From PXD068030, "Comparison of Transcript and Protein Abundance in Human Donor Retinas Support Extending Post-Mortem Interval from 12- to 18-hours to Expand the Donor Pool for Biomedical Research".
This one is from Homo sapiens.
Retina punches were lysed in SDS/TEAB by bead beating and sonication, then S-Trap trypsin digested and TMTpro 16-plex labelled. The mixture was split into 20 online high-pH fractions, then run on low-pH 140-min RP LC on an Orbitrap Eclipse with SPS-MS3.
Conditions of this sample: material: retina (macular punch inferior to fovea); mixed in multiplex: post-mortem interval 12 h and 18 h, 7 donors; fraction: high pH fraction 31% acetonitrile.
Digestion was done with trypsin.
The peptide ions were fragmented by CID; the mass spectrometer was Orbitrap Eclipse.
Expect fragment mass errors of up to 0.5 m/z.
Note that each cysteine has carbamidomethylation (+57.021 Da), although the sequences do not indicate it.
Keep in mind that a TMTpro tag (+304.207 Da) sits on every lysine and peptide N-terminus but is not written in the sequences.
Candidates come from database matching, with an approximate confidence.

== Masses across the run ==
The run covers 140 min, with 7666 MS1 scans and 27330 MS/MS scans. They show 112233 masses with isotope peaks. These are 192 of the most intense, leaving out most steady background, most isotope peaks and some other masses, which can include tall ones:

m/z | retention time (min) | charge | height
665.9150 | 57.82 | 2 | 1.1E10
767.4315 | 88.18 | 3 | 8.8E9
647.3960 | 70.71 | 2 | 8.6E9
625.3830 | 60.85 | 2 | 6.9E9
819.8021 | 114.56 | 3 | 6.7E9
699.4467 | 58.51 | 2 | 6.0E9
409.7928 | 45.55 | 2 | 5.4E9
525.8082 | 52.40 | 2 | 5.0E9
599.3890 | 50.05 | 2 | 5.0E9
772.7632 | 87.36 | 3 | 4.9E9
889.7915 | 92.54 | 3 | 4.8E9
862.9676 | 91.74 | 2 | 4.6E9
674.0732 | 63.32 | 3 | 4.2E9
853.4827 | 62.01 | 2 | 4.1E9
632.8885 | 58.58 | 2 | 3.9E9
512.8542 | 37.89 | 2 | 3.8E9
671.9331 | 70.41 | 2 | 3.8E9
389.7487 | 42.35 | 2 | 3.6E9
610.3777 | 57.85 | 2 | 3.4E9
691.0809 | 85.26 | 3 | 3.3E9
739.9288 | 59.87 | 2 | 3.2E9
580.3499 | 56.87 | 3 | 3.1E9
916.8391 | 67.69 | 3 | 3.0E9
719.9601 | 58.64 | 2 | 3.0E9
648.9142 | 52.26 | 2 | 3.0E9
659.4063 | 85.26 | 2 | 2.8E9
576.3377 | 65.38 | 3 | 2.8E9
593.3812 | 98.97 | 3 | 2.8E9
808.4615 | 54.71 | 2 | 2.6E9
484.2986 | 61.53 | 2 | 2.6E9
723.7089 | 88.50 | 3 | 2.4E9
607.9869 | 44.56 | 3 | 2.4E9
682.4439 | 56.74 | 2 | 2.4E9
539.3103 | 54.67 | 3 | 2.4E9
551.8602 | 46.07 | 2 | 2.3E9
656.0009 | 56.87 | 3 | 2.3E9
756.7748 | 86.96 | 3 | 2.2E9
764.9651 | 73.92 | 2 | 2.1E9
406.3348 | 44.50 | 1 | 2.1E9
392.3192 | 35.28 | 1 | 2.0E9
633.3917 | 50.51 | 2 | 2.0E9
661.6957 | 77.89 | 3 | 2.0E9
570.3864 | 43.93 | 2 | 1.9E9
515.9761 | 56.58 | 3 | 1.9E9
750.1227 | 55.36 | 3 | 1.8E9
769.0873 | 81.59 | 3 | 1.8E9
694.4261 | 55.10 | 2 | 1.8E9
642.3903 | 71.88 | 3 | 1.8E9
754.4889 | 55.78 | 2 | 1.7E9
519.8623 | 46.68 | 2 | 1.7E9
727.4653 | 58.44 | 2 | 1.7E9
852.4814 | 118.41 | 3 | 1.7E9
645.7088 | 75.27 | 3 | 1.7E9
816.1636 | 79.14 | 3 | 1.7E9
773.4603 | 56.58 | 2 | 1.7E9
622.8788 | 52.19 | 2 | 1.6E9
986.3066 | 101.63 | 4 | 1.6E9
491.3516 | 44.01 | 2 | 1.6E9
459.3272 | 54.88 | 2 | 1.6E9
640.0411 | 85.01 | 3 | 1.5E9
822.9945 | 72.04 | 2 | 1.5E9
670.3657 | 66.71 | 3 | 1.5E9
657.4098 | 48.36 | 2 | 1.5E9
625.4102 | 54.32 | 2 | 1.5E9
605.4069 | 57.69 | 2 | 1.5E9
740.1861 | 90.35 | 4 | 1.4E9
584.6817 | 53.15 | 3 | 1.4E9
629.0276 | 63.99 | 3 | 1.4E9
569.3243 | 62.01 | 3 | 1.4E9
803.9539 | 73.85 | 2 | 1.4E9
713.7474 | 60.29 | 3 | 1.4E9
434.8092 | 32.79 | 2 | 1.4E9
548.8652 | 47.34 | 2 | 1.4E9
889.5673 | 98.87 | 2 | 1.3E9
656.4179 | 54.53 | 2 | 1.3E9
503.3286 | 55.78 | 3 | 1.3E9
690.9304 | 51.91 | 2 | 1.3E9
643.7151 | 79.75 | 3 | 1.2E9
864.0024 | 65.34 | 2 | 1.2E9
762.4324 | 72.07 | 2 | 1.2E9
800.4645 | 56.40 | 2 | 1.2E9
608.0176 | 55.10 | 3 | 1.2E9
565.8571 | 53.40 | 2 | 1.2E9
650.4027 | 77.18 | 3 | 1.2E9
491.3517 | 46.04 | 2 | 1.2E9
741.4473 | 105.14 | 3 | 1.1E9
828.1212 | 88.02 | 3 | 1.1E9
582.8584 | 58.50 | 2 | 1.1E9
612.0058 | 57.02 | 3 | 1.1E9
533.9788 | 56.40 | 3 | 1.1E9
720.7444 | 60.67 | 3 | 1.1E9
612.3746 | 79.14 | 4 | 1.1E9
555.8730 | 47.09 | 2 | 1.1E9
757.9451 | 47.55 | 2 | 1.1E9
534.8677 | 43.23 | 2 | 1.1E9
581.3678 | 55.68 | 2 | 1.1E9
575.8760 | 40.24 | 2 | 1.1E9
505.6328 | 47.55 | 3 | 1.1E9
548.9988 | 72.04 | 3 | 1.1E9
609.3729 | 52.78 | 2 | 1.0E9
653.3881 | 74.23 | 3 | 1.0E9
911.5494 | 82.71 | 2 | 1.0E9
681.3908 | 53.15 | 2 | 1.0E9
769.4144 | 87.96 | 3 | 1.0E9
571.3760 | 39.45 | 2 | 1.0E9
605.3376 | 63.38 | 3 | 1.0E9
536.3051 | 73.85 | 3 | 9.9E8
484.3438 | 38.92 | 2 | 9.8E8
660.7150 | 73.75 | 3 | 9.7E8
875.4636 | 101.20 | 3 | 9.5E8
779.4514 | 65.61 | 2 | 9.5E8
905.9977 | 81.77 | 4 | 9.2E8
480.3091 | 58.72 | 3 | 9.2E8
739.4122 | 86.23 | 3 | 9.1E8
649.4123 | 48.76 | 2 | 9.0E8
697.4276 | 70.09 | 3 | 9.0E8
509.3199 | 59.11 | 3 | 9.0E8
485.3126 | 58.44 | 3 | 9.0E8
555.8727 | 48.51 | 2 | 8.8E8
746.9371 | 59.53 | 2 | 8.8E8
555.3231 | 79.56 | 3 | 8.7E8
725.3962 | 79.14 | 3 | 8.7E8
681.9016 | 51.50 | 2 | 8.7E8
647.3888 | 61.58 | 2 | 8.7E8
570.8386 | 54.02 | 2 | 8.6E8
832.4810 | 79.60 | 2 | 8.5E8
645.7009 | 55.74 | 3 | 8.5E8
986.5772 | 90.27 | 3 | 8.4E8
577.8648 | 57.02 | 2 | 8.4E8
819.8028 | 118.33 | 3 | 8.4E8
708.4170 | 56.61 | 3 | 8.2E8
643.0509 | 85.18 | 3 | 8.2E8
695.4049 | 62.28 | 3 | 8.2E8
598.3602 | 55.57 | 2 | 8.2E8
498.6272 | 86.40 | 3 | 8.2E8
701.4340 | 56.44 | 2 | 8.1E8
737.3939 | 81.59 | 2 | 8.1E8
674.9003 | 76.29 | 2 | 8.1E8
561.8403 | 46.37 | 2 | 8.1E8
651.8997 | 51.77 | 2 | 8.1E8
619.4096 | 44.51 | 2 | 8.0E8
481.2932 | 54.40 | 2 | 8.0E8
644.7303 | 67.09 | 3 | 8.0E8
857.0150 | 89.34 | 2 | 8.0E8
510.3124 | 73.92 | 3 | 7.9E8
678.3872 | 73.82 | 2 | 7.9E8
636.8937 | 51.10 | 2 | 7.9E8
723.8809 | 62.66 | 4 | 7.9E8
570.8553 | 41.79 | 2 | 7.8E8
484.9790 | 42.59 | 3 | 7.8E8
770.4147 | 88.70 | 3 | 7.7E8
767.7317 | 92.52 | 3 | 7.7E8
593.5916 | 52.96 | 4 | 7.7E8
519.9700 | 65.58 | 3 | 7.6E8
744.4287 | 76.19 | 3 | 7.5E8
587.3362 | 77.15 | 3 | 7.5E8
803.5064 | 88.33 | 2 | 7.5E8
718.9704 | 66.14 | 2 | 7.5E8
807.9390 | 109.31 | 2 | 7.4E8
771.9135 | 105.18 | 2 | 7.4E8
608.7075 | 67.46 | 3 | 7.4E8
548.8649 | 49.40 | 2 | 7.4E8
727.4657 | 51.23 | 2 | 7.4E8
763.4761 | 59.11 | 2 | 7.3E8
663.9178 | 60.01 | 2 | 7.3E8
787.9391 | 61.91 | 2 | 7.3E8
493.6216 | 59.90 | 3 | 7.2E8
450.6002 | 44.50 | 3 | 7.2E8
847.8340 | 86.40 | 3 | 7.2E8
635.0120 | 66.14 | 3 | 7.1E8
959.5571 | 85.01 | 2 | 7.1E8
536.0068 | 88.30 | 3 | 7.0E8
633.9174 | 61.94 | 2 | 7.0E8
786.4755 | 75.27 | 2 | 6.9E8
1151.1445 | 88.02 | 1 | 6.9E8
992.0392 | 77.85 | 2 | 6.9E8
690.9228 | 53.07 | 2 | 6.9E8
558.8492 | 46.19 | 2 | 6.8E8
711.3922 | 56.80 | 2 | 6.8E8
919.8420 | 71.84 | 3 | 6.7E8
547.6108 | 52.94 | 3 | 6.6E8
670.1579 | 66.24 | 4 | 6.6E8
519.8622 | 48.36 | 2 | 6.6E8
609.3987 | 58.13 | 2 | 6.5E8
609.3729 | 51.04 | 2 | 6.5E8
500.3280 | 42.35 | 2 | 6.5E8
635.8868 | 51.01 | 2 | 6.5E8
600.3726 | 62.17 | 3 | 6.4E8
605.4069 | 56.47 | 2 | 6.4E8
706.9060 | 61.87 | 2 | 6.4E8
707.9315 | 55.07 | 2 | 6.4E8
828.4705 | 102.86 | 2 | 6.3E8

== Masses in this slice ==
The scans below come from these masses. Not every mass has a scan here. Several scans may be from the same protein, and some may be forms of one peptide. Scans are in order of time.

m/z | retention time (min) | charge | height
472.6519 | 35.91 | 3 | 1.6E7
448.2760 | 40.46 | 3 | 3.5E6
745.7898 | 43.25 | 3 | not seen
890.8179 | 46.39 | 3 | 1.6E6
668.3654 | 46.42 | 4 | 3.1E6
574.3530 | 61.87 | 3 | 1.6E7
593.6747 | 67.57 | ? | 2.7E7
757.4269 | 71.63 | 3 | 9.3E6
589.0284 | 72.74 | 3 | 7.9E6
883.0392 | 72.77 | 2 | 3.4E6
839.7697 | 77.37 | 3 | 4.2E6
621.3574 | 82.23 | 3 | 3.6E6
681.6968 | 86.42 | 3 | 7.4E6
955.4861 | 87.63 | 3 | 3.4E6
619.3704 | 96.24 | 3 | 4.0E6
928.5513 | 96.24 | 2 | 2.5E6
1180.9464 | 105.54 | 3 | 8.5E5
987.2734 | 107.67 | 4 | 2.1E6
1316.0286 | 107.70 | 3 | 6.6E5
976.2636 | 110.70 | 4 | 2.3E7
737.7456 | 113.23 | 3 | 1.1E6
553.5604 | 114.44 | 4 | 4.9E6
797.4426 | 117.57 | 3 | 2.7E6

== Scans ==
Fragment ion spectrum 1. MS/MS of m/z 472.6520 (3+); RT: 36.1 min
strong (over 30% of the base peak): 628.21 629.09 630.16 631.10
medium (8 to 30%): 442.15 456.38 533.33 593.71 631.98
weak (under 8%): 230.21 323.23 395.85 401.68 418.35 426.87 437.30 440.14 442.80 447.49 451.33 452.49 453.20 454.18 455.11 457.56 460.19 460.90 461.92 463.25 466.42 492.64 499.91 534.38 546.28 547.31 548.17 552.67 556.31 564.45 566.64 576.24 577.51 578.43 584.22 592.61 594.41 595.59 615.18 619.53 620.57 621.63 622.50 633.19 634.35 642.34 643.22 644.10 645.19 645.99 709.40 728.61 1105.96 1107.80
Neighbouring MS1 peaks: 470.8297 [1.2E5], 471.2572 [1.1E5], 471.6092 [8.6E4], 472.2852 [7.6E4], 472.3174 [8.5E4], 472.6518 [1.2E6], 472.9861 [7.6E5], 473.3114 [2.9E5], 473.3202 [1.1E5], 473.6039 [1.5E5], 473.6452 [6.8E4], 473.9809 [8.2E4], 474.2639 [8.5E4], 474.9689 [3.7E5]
Assignments: no assignments
What it could be: no reliable match

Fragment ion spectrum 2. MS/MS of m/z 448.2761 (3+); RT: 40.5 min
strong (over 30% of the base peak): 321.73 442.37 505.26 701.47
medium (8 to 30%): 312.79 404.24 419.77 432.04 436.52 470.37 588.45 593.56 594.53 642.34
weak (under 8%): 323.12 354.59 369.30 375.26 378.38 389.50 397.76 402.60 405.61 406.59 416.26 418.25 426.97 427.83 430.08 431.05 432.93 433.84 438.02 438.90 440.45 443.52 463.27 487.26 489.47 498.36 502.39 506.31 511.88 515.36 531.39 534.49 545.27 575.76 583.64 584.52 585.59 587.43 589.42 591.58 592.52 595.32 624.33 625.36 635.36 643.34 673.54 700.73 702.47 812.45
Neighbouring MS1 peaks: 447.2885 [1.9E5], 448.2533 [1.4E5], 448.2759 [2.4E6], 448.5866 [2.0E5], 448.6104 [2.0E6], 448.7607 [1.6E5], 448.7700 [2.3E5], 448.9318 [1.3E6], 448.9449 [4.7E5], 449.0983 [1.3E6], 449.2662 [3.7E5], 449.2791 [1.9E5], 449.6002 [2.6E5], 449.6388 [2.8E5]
Assignments: y_3 = 404.24 | y_4 = 505.26 | y_5 = 642.34 | y_5(2+) = 321.73 | y_7 = 812.45 | b_1 = 418.25 | b_2 = 531.39 | b_3 = 588.45 | b_4 = 701.47 | b_5(2+) = 419.77 | b_6(2+) = 470.37 | y_5-H2O(2+) = 312.79 | prec-H2O(3+) = 442.37 | y_4 isotope = 506.31 | b_3 isotope = 589.42 | y_5 isotope = 643.34 | b_4 isotope = 702.47
What it could be:
* LLGIHTQTR (very strong, 99%)
Protein: SWI/SNF-related matrix-associated actin-dependent regulator of chromatin subfamily D member 1 (SMARCD1, Q96GM5)

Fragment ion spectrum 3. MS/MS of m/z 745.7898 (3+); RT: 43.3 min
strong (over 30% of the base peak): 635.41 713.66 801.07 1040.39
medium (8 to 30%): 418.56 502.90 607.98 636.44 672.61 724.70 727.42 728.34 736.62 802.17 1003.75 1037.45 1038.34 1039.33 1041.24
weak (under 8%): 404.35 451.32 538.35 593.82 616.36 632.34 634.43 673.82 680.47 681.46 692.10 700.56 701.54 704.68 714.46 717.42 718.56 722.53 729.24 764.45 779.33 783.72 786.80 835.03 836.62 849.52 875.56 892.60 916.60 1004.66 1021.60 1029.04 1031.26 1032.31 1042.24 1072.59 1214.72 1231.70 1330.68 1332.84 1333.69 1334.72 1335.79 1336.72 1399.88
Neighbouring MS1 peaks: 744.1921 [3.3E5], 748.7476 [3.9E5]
Assignments: y_1 = 451.32 | y_2 = 538.35 | y_3 = 635.41 | y_4 = 764.45 | y_5 = 892.60 | y_6 = 1021.60 | y_8 = 1231.70 | y_8(2+) = 616.36 | y_10 = 1399.88 | y_10(2+) = 700.56 | b_1 = 404.35 | b_2 = 836.62 | b_7(2+) = 672.61 | b_8(2+) = 736.62 | b_9(2+) = 801.07 | b_10(2+) = 849.52 | y_5-NH3 = 875.56 | b_8-H2O(2+) = 727.42 | b_4(2+) or y_6-NH3(2+) = 502.90 | y_3 isotope = 636.44
What it could be:
* VKPAPIEQEPSK (very strong, 99%)
Protein: Serine--tRNA ligase, cytoplasmic (SARS1, P49591)

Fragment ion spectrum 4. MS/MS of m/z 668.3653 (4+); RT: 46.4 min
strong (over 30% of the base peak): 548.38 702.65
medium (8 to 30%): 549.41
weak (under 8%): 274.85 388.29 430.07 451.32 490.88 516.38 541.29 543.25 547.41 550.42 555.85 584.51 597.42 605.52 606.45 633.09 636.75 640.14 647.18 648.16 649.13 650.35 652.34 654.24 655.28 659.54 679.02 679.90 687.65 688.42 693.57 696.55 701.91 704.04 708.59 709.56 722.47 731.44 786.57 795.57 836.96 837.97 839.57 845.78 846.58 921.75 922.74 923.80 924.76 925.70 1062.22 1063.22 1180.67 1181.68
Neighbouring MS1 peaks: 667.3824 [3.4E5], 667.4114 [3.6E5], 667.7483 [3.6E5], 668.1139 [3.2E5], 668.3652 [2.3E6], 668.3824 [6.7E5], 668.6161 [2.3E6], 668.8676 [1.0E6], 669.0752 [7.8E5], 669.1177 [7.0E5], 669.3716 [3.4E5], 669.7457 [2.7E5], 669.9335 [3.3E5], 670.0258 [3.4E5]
Assignments: y_2 = 548.38 | y_3(2+) = 490.88 | y_4(2+) = 541.29 | y_6(2+) = 649.13 | b_3 = 693.57 | b_7(2+) = 606.45 | b_9(2+) = 731.44 | b_10(2+) = 795.57 | b_12(2+) = 1062.22 | b_8-H2O(2+) = 679.02 | y_2 isotope = 549.41
What it could be:
* TTWCQETYSQTKPK (very strong, 99%)
Protein: MICOS complex subunit MIC26 (APOO, Q9BUR5)

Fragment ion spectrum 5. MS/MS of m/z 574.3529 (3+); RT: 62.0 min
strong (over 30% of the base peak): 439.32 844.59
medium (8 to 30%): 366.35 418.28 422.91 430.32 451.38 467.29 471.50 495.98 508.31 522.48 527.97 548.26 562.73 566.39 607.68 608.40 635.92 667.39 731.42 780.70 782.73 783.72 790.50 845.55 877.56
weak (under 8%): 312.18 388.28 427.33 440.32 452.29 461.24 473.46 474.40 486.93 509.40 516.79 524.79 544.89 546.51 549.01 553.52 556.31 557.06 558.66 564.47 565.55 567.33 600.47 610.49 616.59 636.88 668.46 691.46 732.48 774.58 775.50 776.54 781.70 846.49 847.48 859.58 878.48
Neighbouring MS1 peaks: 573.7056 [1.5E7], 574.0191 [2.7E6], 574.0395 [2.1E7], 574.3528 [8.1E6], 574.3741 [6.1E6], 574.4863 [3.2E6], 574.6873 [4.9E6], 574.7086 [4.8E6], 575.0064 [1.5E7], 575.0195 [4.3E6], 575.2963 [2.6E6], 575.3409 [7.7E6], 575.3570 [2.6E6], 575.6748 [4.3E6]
Assignments: y_1 = 451.38 | y_2 = 566.39 | y_3 = 667.39 | y_5 = 877.56 | y_5(2+) = 439.32 | y_6(2+) = 495.98 | b_1 = 418.28 | b_4 = 731.42 | b_5 = 844.59 | b_5(2+) = 422.91 | b_6(2+) = 471.50 | b_7(2+) = 527.97 | b_9(2+) = 635.92 | y_5-H2O(2+) = 430.32 | y_1 isotope = 452.29 | y_2 isotope = 567.33 | y_3 isotope = 668.46 | b_4 isotope = 732.48 | b_5 isotope = 845.55 | y_5 isotope = 878.48
What it could be:
* INAQLPLTDK (very strong, 99%)
Protein: Dephospho-CoA kinase domain-containing protein (DCAKD, Q8WVC6)

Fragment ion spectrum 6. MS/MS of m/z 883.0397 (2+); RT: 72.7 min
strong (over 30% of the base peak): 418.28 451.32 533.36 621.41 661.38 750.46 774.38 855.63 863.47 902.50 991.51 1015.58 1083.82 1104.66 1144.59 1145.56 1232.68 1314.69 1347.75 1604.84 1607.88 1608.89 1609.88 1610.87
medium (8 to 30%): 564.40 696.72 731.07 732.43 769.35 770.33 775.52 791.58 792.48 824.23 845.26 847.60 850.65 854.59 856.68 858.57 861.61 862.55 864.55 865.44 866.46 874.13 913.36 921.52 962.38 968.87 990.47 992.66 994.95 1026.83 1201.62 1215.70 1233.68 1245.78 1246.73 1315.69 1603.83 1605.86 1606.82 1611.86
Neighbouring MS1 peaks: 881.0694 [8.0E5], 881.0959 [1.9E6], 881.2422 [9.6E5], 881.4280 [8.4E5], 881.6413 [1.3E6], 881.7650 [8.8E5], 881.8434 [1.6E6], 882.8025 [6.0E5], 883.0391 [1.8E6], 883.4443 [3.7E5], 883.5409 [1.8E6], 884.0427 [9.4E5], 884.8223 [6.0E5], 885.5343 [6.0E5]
Assignments: y_1 = 451.32 | y_2 = 564.40 | y_3 = 621.41 | y_4 = 750.46 | y_5 = 863.47 | y_6 = 991.51 | y_7 = 1104.66 | y_8 = 1232.68 | y_9 = 1347.75 | b_1 = 418.28 | b_2 = 533.36 | b_3 = 661.38 | b_4 = 774.38 | b_5 = 902.50 | b_6 = 1015.58 | b_7 = 1144.59 | b_8 = 1201.62 | b_9 = 1314.69 | y_4-H2O = 732.43 | y_8-NH3 = 1215.70 | prec-H2O(2+) = 874.13 | b_4 isotope = 775.52 | y_5 isotope = 864.55 | y_6 isotope = 992.66 | b_7 isotope = 1145.56 | y_8 isotope = 1233.68 | b_9 isotope = 1315.69
What it could be:
* LDQLQLEGLK (very strong, 99%)
Protein: Calcium-independent phospholipase A2-gamma (PNPLA8, Q9NP80)

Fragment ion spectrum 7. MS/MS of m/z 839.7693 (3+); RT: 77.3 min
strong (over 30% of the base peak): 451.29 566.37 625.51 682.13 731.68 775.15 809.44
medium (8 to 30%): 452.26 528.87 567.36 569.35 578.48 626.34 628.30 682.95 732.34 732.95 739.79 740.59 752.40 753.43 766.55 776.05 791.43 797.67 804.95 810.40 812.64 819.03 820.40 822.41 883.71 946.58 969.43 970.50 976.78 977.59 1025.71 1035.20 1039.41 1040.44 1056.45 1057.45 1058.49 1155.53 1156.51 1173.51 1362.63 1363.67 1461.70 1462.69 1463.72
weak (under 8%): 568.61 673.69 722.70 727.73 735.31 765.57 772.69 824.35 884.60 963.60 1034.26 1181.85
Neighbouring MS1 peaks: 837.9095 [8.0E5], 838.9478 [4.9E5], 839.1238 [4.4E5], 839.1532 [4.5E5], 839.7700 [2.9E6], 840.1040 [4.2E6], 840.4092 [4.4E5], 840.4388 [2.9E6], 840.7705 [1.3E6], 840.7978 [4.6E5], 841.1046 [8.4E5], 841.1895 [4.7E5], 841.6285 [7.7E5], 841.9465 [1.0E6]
Assignments: y_1 = 451.29 | y_2 = 566.37 | y_3 = 752.40 | y_4 = 809.44 | y_5 = 969.43 | y_6 = 1056.45 | y_6(2+) = 528.87 | y_7 = 1155.53 | y_7(2+) = 578.48 | y_10(2+) = 739.79 | y_11(2+) = 797.67 | b_9(2+) = 625.51 | b_10 = 1362.63 | b_10(2+) = 682.13 | b_11(2+) = 731.68 | b_12(2+) = 775.15 | b_14(2+) = 883.71 | b_15(2+) = 976.78 | b_16(2+) = 1034.26 | y_3-NH3 = 735.31 | y_4-H2O = 791.43 | y_9-H2O = 1363.67 | b_4-H2O = 732.34 | b_5-NH3 = 820.40 | b_7 or y_6-NH3 = 1039.41 | b_11 or y_10-NH3 = 1461.70 | y_2 isotope = 567.36 | y_4 isotope = 810.40 | y_5 isotope = 970.50
What it could be:
* FSPNSSN[Deamidated]PIIVSCGWDK (moderate, 80%)
* FSPN[Deamidated]SSNPIIVSCGWDK (very weak, 15%)
Positional isomers that this scan does not fully resolve.
Protein: Small ribosomal subunit protein RACK1 (RACK1, P63244)

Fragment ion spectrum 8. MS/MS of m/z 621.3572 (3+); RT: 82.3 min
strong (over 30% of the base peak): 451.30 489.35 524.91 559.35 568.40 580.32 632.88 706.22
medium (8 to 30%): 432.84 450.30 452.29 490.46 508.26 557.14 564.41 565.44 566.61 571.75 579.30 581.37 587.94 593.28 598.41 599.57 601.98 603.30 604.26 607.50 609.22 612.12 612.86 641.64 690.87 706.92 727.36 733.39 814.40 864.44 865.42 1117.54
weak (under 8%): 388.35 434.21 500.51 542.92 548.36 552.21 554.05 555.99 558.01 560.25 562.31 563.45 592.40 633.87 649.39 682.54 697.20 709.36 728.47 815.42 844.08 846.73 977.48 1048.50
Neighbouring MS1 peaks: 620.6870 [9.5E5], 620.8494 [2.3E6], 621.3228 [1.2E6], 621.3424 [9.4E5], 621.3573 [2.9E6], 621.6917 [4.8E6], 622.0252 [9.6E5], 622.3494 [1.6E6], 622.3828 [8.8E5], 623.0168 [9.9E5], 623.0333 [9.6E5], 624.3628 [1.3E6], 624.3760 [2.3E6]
Assignments: y_1 = 451.30 | y_2 = 580.32 | y_3 = 727.36 | y_4 = 814.40 | y_7(2+) = 565.44 | b_4 = 733.39 | b_5 = 864.44 | b_5(2+) = 432.84 | b_6 = 977.48 | b_6(2+) = 489.35 | b_7 = 1048.50 | b_7(2+) = 524.91 | b_8(2+) = 568.40 | b_10(2+) = 706.22 | y_2-H2O = 562.31 | y_3-H2O = 709.36 | y_8-H2O(2+) = 612.86 | b_8-H2O = 1117.54 | b_8-H2O(2+) = 559.35 | b_9-H2O(2+) = 632.88 | a_3 = 592.40 | y_1 isotope = 452.29 | y_2 isotope = 581.37 | y_3 isotope = 728.47 | y_4 isotope = 815.42 | b_5 isotope = 865.42
What it could be:
* ESVLMLASFEK (very strong, 99%)
Protein: DNA-directed RNA polymerase III subunit RPC1 (POLR3A, O14802)

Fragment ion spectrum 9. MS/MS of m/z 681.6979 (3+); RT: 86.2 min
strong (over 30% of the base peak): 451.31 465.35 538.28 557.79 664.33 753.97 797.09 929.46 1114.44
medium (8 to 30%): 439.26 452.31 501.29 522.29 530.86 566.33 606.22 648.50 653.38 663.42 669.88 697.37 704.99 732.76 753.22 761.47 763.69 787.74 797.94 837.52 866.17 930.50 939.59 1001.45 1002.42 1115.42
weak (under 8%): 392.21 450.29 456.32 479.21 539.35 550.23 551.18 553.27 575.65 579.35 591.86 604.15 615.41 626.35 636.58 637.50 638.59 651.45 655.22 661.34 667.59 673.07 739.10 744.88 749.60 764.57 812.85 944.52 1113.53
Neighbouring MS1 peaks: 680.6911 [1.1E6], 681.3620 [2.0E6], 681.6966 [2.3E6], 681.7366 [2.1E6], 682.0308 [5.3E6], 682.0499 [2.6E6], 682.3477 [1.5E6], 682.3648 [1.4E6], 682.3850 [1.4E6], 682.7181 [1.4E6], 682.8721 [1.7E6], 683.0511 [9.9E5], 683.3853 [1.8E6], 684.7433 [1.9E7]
Assignments: y_1 = 451.31 | y_2 = 538.28 | y_5 = 929.46 | y_5(2+) = 465.35 | y_6(2+) = 522.29 | y_7(2+) = 550.23 | b_5 = 944.52 | b_6 = 1001.45 | b_6(2+) = 501.29 | b_7 = 1114.44 | b_7(2+) = 557.79 | b_8(2+) = 606.22 | b_11(2+) = 797.09 | y_1 isotope = 452.31 | y_2 isotope = 539.35 | y_5 isotope = 930.50 | b_6 isotope = 1002.42 | b_7 isotope = 1115.42
What it could be:
* TDMYEGLPFFSK (very strong, 99%)
Protein: Calcium-independent phospholipase A2-gamma (PNPLA8, Q9NP80)

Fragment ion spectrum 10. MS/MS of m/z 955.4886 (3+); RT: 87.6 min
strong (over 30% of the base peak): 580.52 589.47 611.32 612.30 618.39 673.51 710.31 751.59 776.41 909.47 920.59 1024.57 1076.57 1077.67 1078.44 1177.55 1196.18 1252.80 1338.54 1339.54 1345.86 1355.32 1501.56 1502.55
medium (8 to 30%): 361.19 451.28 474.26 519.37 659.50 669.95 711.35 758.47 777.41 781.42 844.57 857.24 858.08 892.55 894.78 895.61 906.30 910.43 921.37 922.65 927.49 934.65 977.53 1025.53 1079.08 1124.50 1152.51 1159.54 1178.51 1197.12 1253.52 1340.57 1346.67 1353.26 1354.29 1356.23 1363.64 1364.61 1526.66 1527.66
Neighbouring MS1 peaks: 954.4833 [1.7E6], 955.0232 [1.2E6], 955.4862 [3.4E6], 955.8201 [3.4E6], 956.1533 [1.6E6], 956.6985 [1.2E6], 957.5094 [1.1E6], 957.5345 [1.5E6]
Assignments: y_2 = 361.19 | y_3 = 474.26 | y_4 = 611.32 | y_5 = 710.31 | y_6 = 781.42 | y_7 = 909.47 | y_8 = 1024.57 | y_9 = 1152.51 | y_11 = 1338.54 | y_11(2+) = 669.95 | y_12 = 1501.56 | y_12(2+) = 751.59 | y_13(2+) = 844.57 | y_14(2+) = 894.78 | y_18(2+) = 1124.50 | b_2 = 519.37 | b_3 = 618.39 | b_5 = 776.41 | b_7 = 1076.57 | b_8 = 1177.55 | b_9 = 1363.64 | b_10 = 1526.66 | b_12(2+) = 857.24 | b_18(2+) = 1196.18 | b_19(2+) = 1252.80 | b_20(2+) = 1345.86 | b_5-H2O = 758.47 | b_8-H2O = 1159.54 | y_4 isotope = 612.30 | y_5 isotope = 711.35 | b_5 isotope = 777.41 | y_7 isotope = 910.43 | y_8 isotope = 1025.53 | b_8 isotope = 1178.51 | y_11 isotope = 1339.54 | b_9 isotope = 1364.61 | y_12 isotope = 1502.55 | b_10 isotope = 1527.66
What it could be:
* TLVGTWNTWYGEQDQAVHLWR (very strong, 99%)
Protein: Protein NipSnap homolog 2 (NIPSNAP2, O75323)

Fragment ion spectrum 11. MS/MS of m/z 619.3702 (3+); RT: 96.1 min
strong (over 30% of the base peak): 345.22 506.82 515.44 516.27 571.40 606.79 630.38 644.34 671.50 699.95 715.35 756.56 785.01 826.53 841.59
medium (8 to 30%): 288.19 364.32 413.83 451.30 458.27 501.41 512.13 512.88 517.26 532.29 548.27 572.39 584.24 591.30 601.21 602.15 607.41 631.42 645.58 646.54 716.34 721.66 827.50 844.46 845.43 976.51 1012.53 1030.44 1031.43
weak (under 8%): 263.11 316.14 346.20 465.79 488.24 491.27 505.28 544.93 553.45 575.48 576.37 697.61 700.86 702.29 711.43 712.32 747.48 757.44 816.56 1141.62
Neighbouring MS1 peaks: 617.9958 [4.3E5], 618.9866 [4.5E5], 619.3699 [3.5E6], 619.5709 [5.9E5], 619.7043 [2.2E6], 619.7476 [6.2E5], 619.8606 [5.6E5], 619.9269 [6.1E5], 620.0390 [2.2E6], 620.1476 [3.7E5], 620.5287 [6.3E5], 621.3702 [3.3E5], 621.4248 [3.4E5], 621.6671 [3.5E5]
Assignments: y_2 = 288.19 | y_3 = 345.22 | y_4 = 458.27 | y_5 = 515.44 | y_6 = 644.34 | y_7 = 715.35 | y_8 = 844.46 | y_9 = 1030.44 | b_3 = 630.38 | b_4(2+) = 364.32 | b_5 = 826.53 | b_7 = 1141.62 | b_7(2+) = 571.40 | b_8(2+) = 606.79 | b_9(2+) = 671.50 | b_10(2+) = 699.95 | b_11(2+) = 756.56 | b_12(2+) = 785.01 | b_13(2+) = 841.59 | b_11-H2O(2+) = 747.48 | y_8-H2O(2+) or b_5(2+) = 413.83 | b_6(2+) or y_9-H2O(2+) = 506.82 | b_6 or y_9-H2O = 1012.53 | y_5 isotope = 516.27 | b_3 isotope = 631.42 | y_7 isotope = 716.34 | b_5 isotope = 827.50 | y_8 isotope = 845.43 | y_9 isotope = 1031.43
What it could be:
* VLLPVWEAEGLGLR (very strong, 99%)
Protein: E3 ubiquitin-protein ligase HECTD3 (HECTD3, Q5T447)

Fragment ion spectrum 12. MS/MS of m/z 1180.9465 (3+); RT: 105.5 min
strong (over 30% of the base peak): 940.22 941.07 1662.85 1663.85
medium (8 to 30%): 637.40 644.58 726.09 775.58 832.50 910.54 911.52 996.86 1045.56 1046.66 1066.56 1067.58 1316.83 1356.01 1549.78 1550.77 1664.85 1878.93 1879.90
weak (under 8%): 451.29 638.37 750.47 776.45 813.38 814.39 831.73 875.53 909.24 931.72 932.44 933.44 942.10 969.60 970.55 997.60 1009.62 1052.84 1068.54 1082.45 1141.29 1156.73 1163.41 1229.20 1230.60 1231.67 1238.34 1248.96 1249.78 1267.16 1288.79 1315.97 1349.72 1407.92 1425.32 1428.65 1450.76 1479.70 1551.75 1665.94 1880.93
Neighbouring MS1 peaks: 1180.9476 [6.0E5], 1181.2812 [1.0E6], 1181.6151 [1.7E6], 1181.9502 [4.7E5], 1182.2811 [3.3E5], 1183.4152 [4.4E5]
Assignments: y_1 = 451.29 | y_3 = 637.40 | y_4 = 750.47 | y_5 = 910.54 | y_6 = 1009.62 | y_7 = 1066.56 | y_10 = 1349.72 | y_15 = 1878.93 | y_15(2+) = 940.22 | y_16(2+) = 996.86 | b_5 = 932.44 | b_6 = 1045.56 | b_8 = 1230.60 | b_9(2+) = 644.58 | b_10 = 1450.76 | b_10(2+) = 726.09 | b_11 = 1549.78 | b_11(2+) = 775.58 | b_12 = 1662.85 | b_20(2+) = 1238.34 | b_20-H2O(2+) = 1229.20 | y_3 isotope = 638.37 | y_5 isotope = 911.52 | b_5 isotope = 933.44 | y_7 isotope = 1067.58 | b_8 isotope = 1231.67 | y_15 isotope = 1879.90
What it could be:
* TFDTYIGQGYVIPGMDEGLLGVCIGEK (very strong, 99%)
Protein: Peptidyl-prolyl cis-trans isomerase FKBP9 (FKBP9, O95302)

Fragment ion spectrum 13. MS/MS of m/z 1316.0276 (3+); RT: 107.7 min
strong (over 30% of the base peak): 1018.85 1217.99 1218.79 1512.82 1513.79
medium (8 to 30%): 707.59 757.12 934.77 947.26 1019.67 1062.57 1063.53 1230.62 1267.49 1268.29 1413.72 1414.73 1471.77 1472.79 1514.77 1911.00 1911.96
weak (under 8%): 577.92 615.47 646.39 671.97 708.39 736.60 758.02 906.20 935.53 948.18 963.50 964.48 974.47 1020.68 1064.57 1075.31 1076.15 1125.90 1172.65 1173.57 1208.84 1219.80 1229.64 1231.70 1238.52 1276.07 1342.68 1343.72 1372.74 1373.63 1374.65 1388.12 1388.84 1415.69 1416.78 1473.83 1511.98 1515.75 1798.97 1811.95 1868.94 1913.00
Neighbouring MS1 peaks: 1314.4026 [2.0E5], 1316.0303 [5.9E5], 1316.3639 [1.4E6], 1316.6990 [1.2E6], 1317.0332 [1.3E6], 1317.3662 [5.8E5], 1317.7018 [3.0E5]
Assignments: y_10 = 1062.57 | y_12 = 1230.62 | y_14 = 1414.73 | y_15 = 1471.77 | y_18(2+) = 906.20 | y_19(2+) = 934.77 | y_21(2+) = 1018.85 | y_22(2+) = 1075.31 | y_25(2+) = 1217.99 | y_26(2+) = 1267.49 | y_31(2+) = 1511.98 | b_3 = 646.39 | b_8 = 1229.64 | b_9 = 1342.68 | b_10 = 1413.72 | b_11 = 1512.82 | b_11(2+) = 757.12 | b_15 = 1911.00 | y_10 isotope = 1063.53 | y_12 isotope = 1231.70 | b_9 isotope = 1343.72 | y_14 isotope = 1415.69 | b_11 isotope = 1513.79 | b_15 isotope = 1911.96
What it could be:
* NLNYDTFGLAVPSTLPAGPEIGPSPAPPYGLFVGGR (strong, 90%)
Protein: Aldehyde dehydrogenase family 16 member A1 (ALDH16A1, Q8IZ83)

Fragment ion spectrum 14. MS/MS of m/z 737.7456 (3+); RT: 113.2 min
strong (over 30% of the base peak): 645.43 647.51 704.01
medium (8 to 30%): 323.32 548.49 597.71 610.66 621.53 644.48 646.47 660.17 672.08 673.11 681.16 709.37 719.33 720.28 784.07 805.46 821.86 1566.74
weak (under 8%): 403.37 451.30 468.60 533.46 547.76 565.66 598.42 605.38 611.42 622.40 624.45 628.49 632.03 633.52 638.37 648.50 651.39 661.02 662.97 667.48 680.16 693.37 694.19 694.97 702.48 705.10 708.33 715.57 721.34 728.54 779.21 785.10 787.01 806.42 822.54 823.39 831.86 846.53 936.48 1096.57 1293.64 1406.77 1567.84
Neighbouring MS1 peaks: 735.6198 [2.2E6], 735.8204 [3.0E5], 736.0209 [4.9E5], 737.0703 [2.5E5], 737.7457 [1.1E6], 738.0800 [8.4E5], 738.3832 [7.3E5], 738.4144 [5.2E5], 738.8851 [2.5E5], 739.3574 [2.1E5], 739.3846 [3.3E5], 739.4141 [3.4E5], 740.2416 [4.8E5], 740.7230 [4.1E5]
Assignments: y_1 = 451.30 | y_2 = 548.49 | y_3 = 645.43 | y_3(2+) = 323.32 | y_4 = 805.46 | b_5 = 936.48 | b_6(2+) = 533.46 | b_7(2+) = 597.71 | b_8 = 1293.64 | b_8(2+) = 647.51 | b_9 = 1406.77 | b_9(2+) = 704.01 | b_10 = 1566.74 | b_10(2+) = 784.07 | y_3-NH3 = 628.49 | y_3 isotope = 646.47 | y_4 isotope = 806.42 | b_10 isotope = 1567.84
What it could be:
* IEEFLEEVLCPPK (very strong, 99%)
Protein: Chloride intracellular channel protein 4 (CLIC4, Q9Y696)

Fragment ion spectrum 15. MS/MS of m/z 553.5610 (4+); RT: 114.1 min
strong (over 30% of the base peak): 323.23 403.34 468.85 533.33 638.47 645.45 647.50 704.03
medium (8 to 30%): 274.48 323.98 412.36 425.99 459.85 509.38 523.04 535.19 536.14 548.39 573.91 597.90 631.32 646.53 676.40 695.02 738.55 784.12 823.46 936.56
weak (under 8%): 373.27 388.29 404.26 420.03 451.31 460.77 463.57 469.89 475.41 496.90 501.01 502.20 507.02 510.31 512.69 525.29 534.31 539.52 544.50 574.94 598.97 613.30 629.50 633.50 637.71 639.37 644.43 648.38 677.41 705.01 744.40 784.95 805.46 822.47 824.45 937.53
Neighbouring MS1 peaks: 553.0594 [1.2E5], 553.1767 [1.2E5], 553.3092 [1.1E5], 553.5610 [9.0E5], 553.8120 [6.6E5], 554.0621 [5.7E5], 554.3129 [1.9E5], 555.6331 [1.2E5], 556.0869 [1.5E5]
The same neutral mass as scan 14, at another charge. Recurring here: scan 14's b_7(2+), b_8(2+), b_9(2+), b_10(2+), y_1, y_2, y_3 and y_3(2+).
Assignments: y_1 = 451.31 | y_2 = 548.39 | y_3 = 645.45 | y_3(2+) = 323.23 | y_4(2+) = 403.34 | y_5(2+) = 459.85 | y_6(2+) = 509.38 | y_7(2+) = 573.91 | y_8(2+) = 638.47 | b_3 = 676.40 | b_4 = 823.46 | b_4(2+) = 412.36 | b_5 = 936.56 | b_5(2+) = 468.85 | b_6(2+) = 533.33 | b_7(2+) = 597.90 | b_8(2+) = 647.50 | b_9(2+) = 704.03 | b_10(2+) = 784.12 | y_9(2+) or b_9-H2O(2+) = 695.02 | y_3 isotope = 646.53 | b_3 isotope = 677.41 | b_4 isotope = 824.45 | b_5 isotope = 937.53
What it could be:
* IEEFLEEVLCPPK (very strong, 99%)
Protein: Chloride intracellular channel protein 4 (CLIC4, Q9Y696)

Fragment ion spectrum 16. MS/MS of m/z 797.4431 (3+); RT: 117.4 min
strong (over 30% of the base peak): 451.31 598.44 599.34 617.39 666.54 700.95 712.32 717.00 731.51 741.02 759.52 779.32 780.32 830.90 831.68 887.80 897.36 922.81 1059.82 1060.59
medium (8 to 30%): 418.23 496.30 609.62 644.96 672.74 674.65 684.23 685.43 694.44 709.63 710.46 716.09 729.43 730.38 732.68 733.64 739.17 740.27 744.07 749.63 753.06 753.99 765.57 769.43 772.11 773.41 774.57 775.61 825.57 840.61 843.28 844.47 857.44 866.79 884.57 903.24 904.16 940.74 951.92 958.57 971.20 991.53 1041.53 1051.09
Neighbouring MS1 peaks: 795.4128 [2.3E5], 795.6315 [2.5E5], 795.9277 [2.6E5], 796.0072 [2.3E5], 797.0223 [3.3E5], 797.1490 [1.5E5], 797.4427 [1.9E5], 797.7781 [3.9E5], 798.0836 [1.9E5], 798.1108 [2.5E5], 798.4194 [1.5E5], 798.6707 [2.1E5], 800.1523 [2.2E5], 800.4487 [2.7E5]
Assignments: y_5 = 617.39 | y_6 = 730.38 | y_8 = 958.57 | b_1 = 418.23 | b_4 = 749.63 | b_6 = 991.53 | b_9(2+) = 666.54 | b_10(2+) = 717.00 | b_12(2+) = 830.90 | b_13(2+) = 887.80 | y_7-H2O = 825.57 | b_4-H2O = 731.51 | b_4-H2O isotope = 732.68
What it could be:
* IFPSLELNITDLLEDTPR (strong, 90%)
Protein: Ubiquitin carboxyl-terminal hydrolase CYLD (CYLD, Q9NQC7)

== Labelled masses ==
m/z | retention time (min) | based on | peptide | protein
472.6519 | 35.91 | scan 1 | unassigned | -
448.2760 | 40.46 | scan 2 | LLGIHTQTR | SMARCD1
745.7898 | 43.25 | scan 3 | VKPAPIEQEPSK | SARS1
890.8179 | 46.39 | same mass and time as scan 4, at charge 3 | TTWCQETYSQTKPK | APOO
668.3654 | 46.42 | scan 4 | TTWCQETYSQTKPK | APOO
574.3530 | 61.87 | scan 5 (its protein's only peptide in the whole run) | INAQLPLTDK | DCAKD (rests on one peptide)
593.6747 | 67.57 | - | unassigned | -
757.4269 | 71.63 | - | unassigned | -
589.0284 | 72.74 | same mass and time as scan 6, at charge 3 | LDQLQLEGLK | PNPLA8
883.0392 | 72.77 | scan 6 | LDQLQLEGLK | PNPLA8
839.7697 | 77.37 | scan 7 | FSPNSSN[Deamidated]PIIVSCGWDK (site uncertain) | RACK1
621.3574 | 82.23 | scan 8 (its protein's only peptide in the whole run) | ESVLMLASFEK | POLR3A (rests on one peptide)
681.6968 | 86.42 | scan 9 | TDMYEGLPFFSK | PNPLA8
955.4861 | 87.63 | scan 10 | TLVGTWNTWYGEQDQAVHLWR | NIPSNAP2
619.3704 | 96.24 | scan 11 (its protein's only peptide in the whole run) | VLLPVWEAEGLGLR | HECTD3 (rests on one peptide)
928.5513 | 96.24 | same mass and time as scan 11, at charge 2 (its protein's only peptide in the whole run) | VLLPVWEAEGLGLR | HECTD3 (rests on one peptide)
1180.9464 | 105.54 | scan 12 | TFDTYIGQGYVIPGMDEGLLGVCIGEK | FKBP9
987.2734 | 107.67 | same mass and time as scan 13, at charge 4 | NLNYDTFGLAVPSTLPAGPEIGPSPAPPYGLFVGGR | ALDH16A1
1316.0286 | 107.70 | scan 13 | NLNYDTFGLAVPSTLPAGPEIGPSPAPPYGLFVGGR | ALDH16A1
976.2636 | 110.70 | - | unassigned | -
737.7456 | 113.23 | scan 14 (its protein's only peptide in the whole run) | IEEFLEEVLCPPK | CLIC4 (rests on one peptide)
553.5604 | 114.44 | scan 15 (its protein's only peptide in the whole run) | IEEFLEEVLCPPK | CLIC4 (rests on one peptide)
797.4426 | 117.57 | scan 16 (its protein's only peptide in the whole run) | IFPSLELNITDLLEDTPR | CYLD (rests on one peptide)

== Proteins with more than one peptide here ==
- Scans 6 and 9: 2 peptides of Calcium-independent phospholipase A2-gamma (PNPLA8, Q9NP80). These scans cover residues 727-736 and 770-781 of its 782 residues.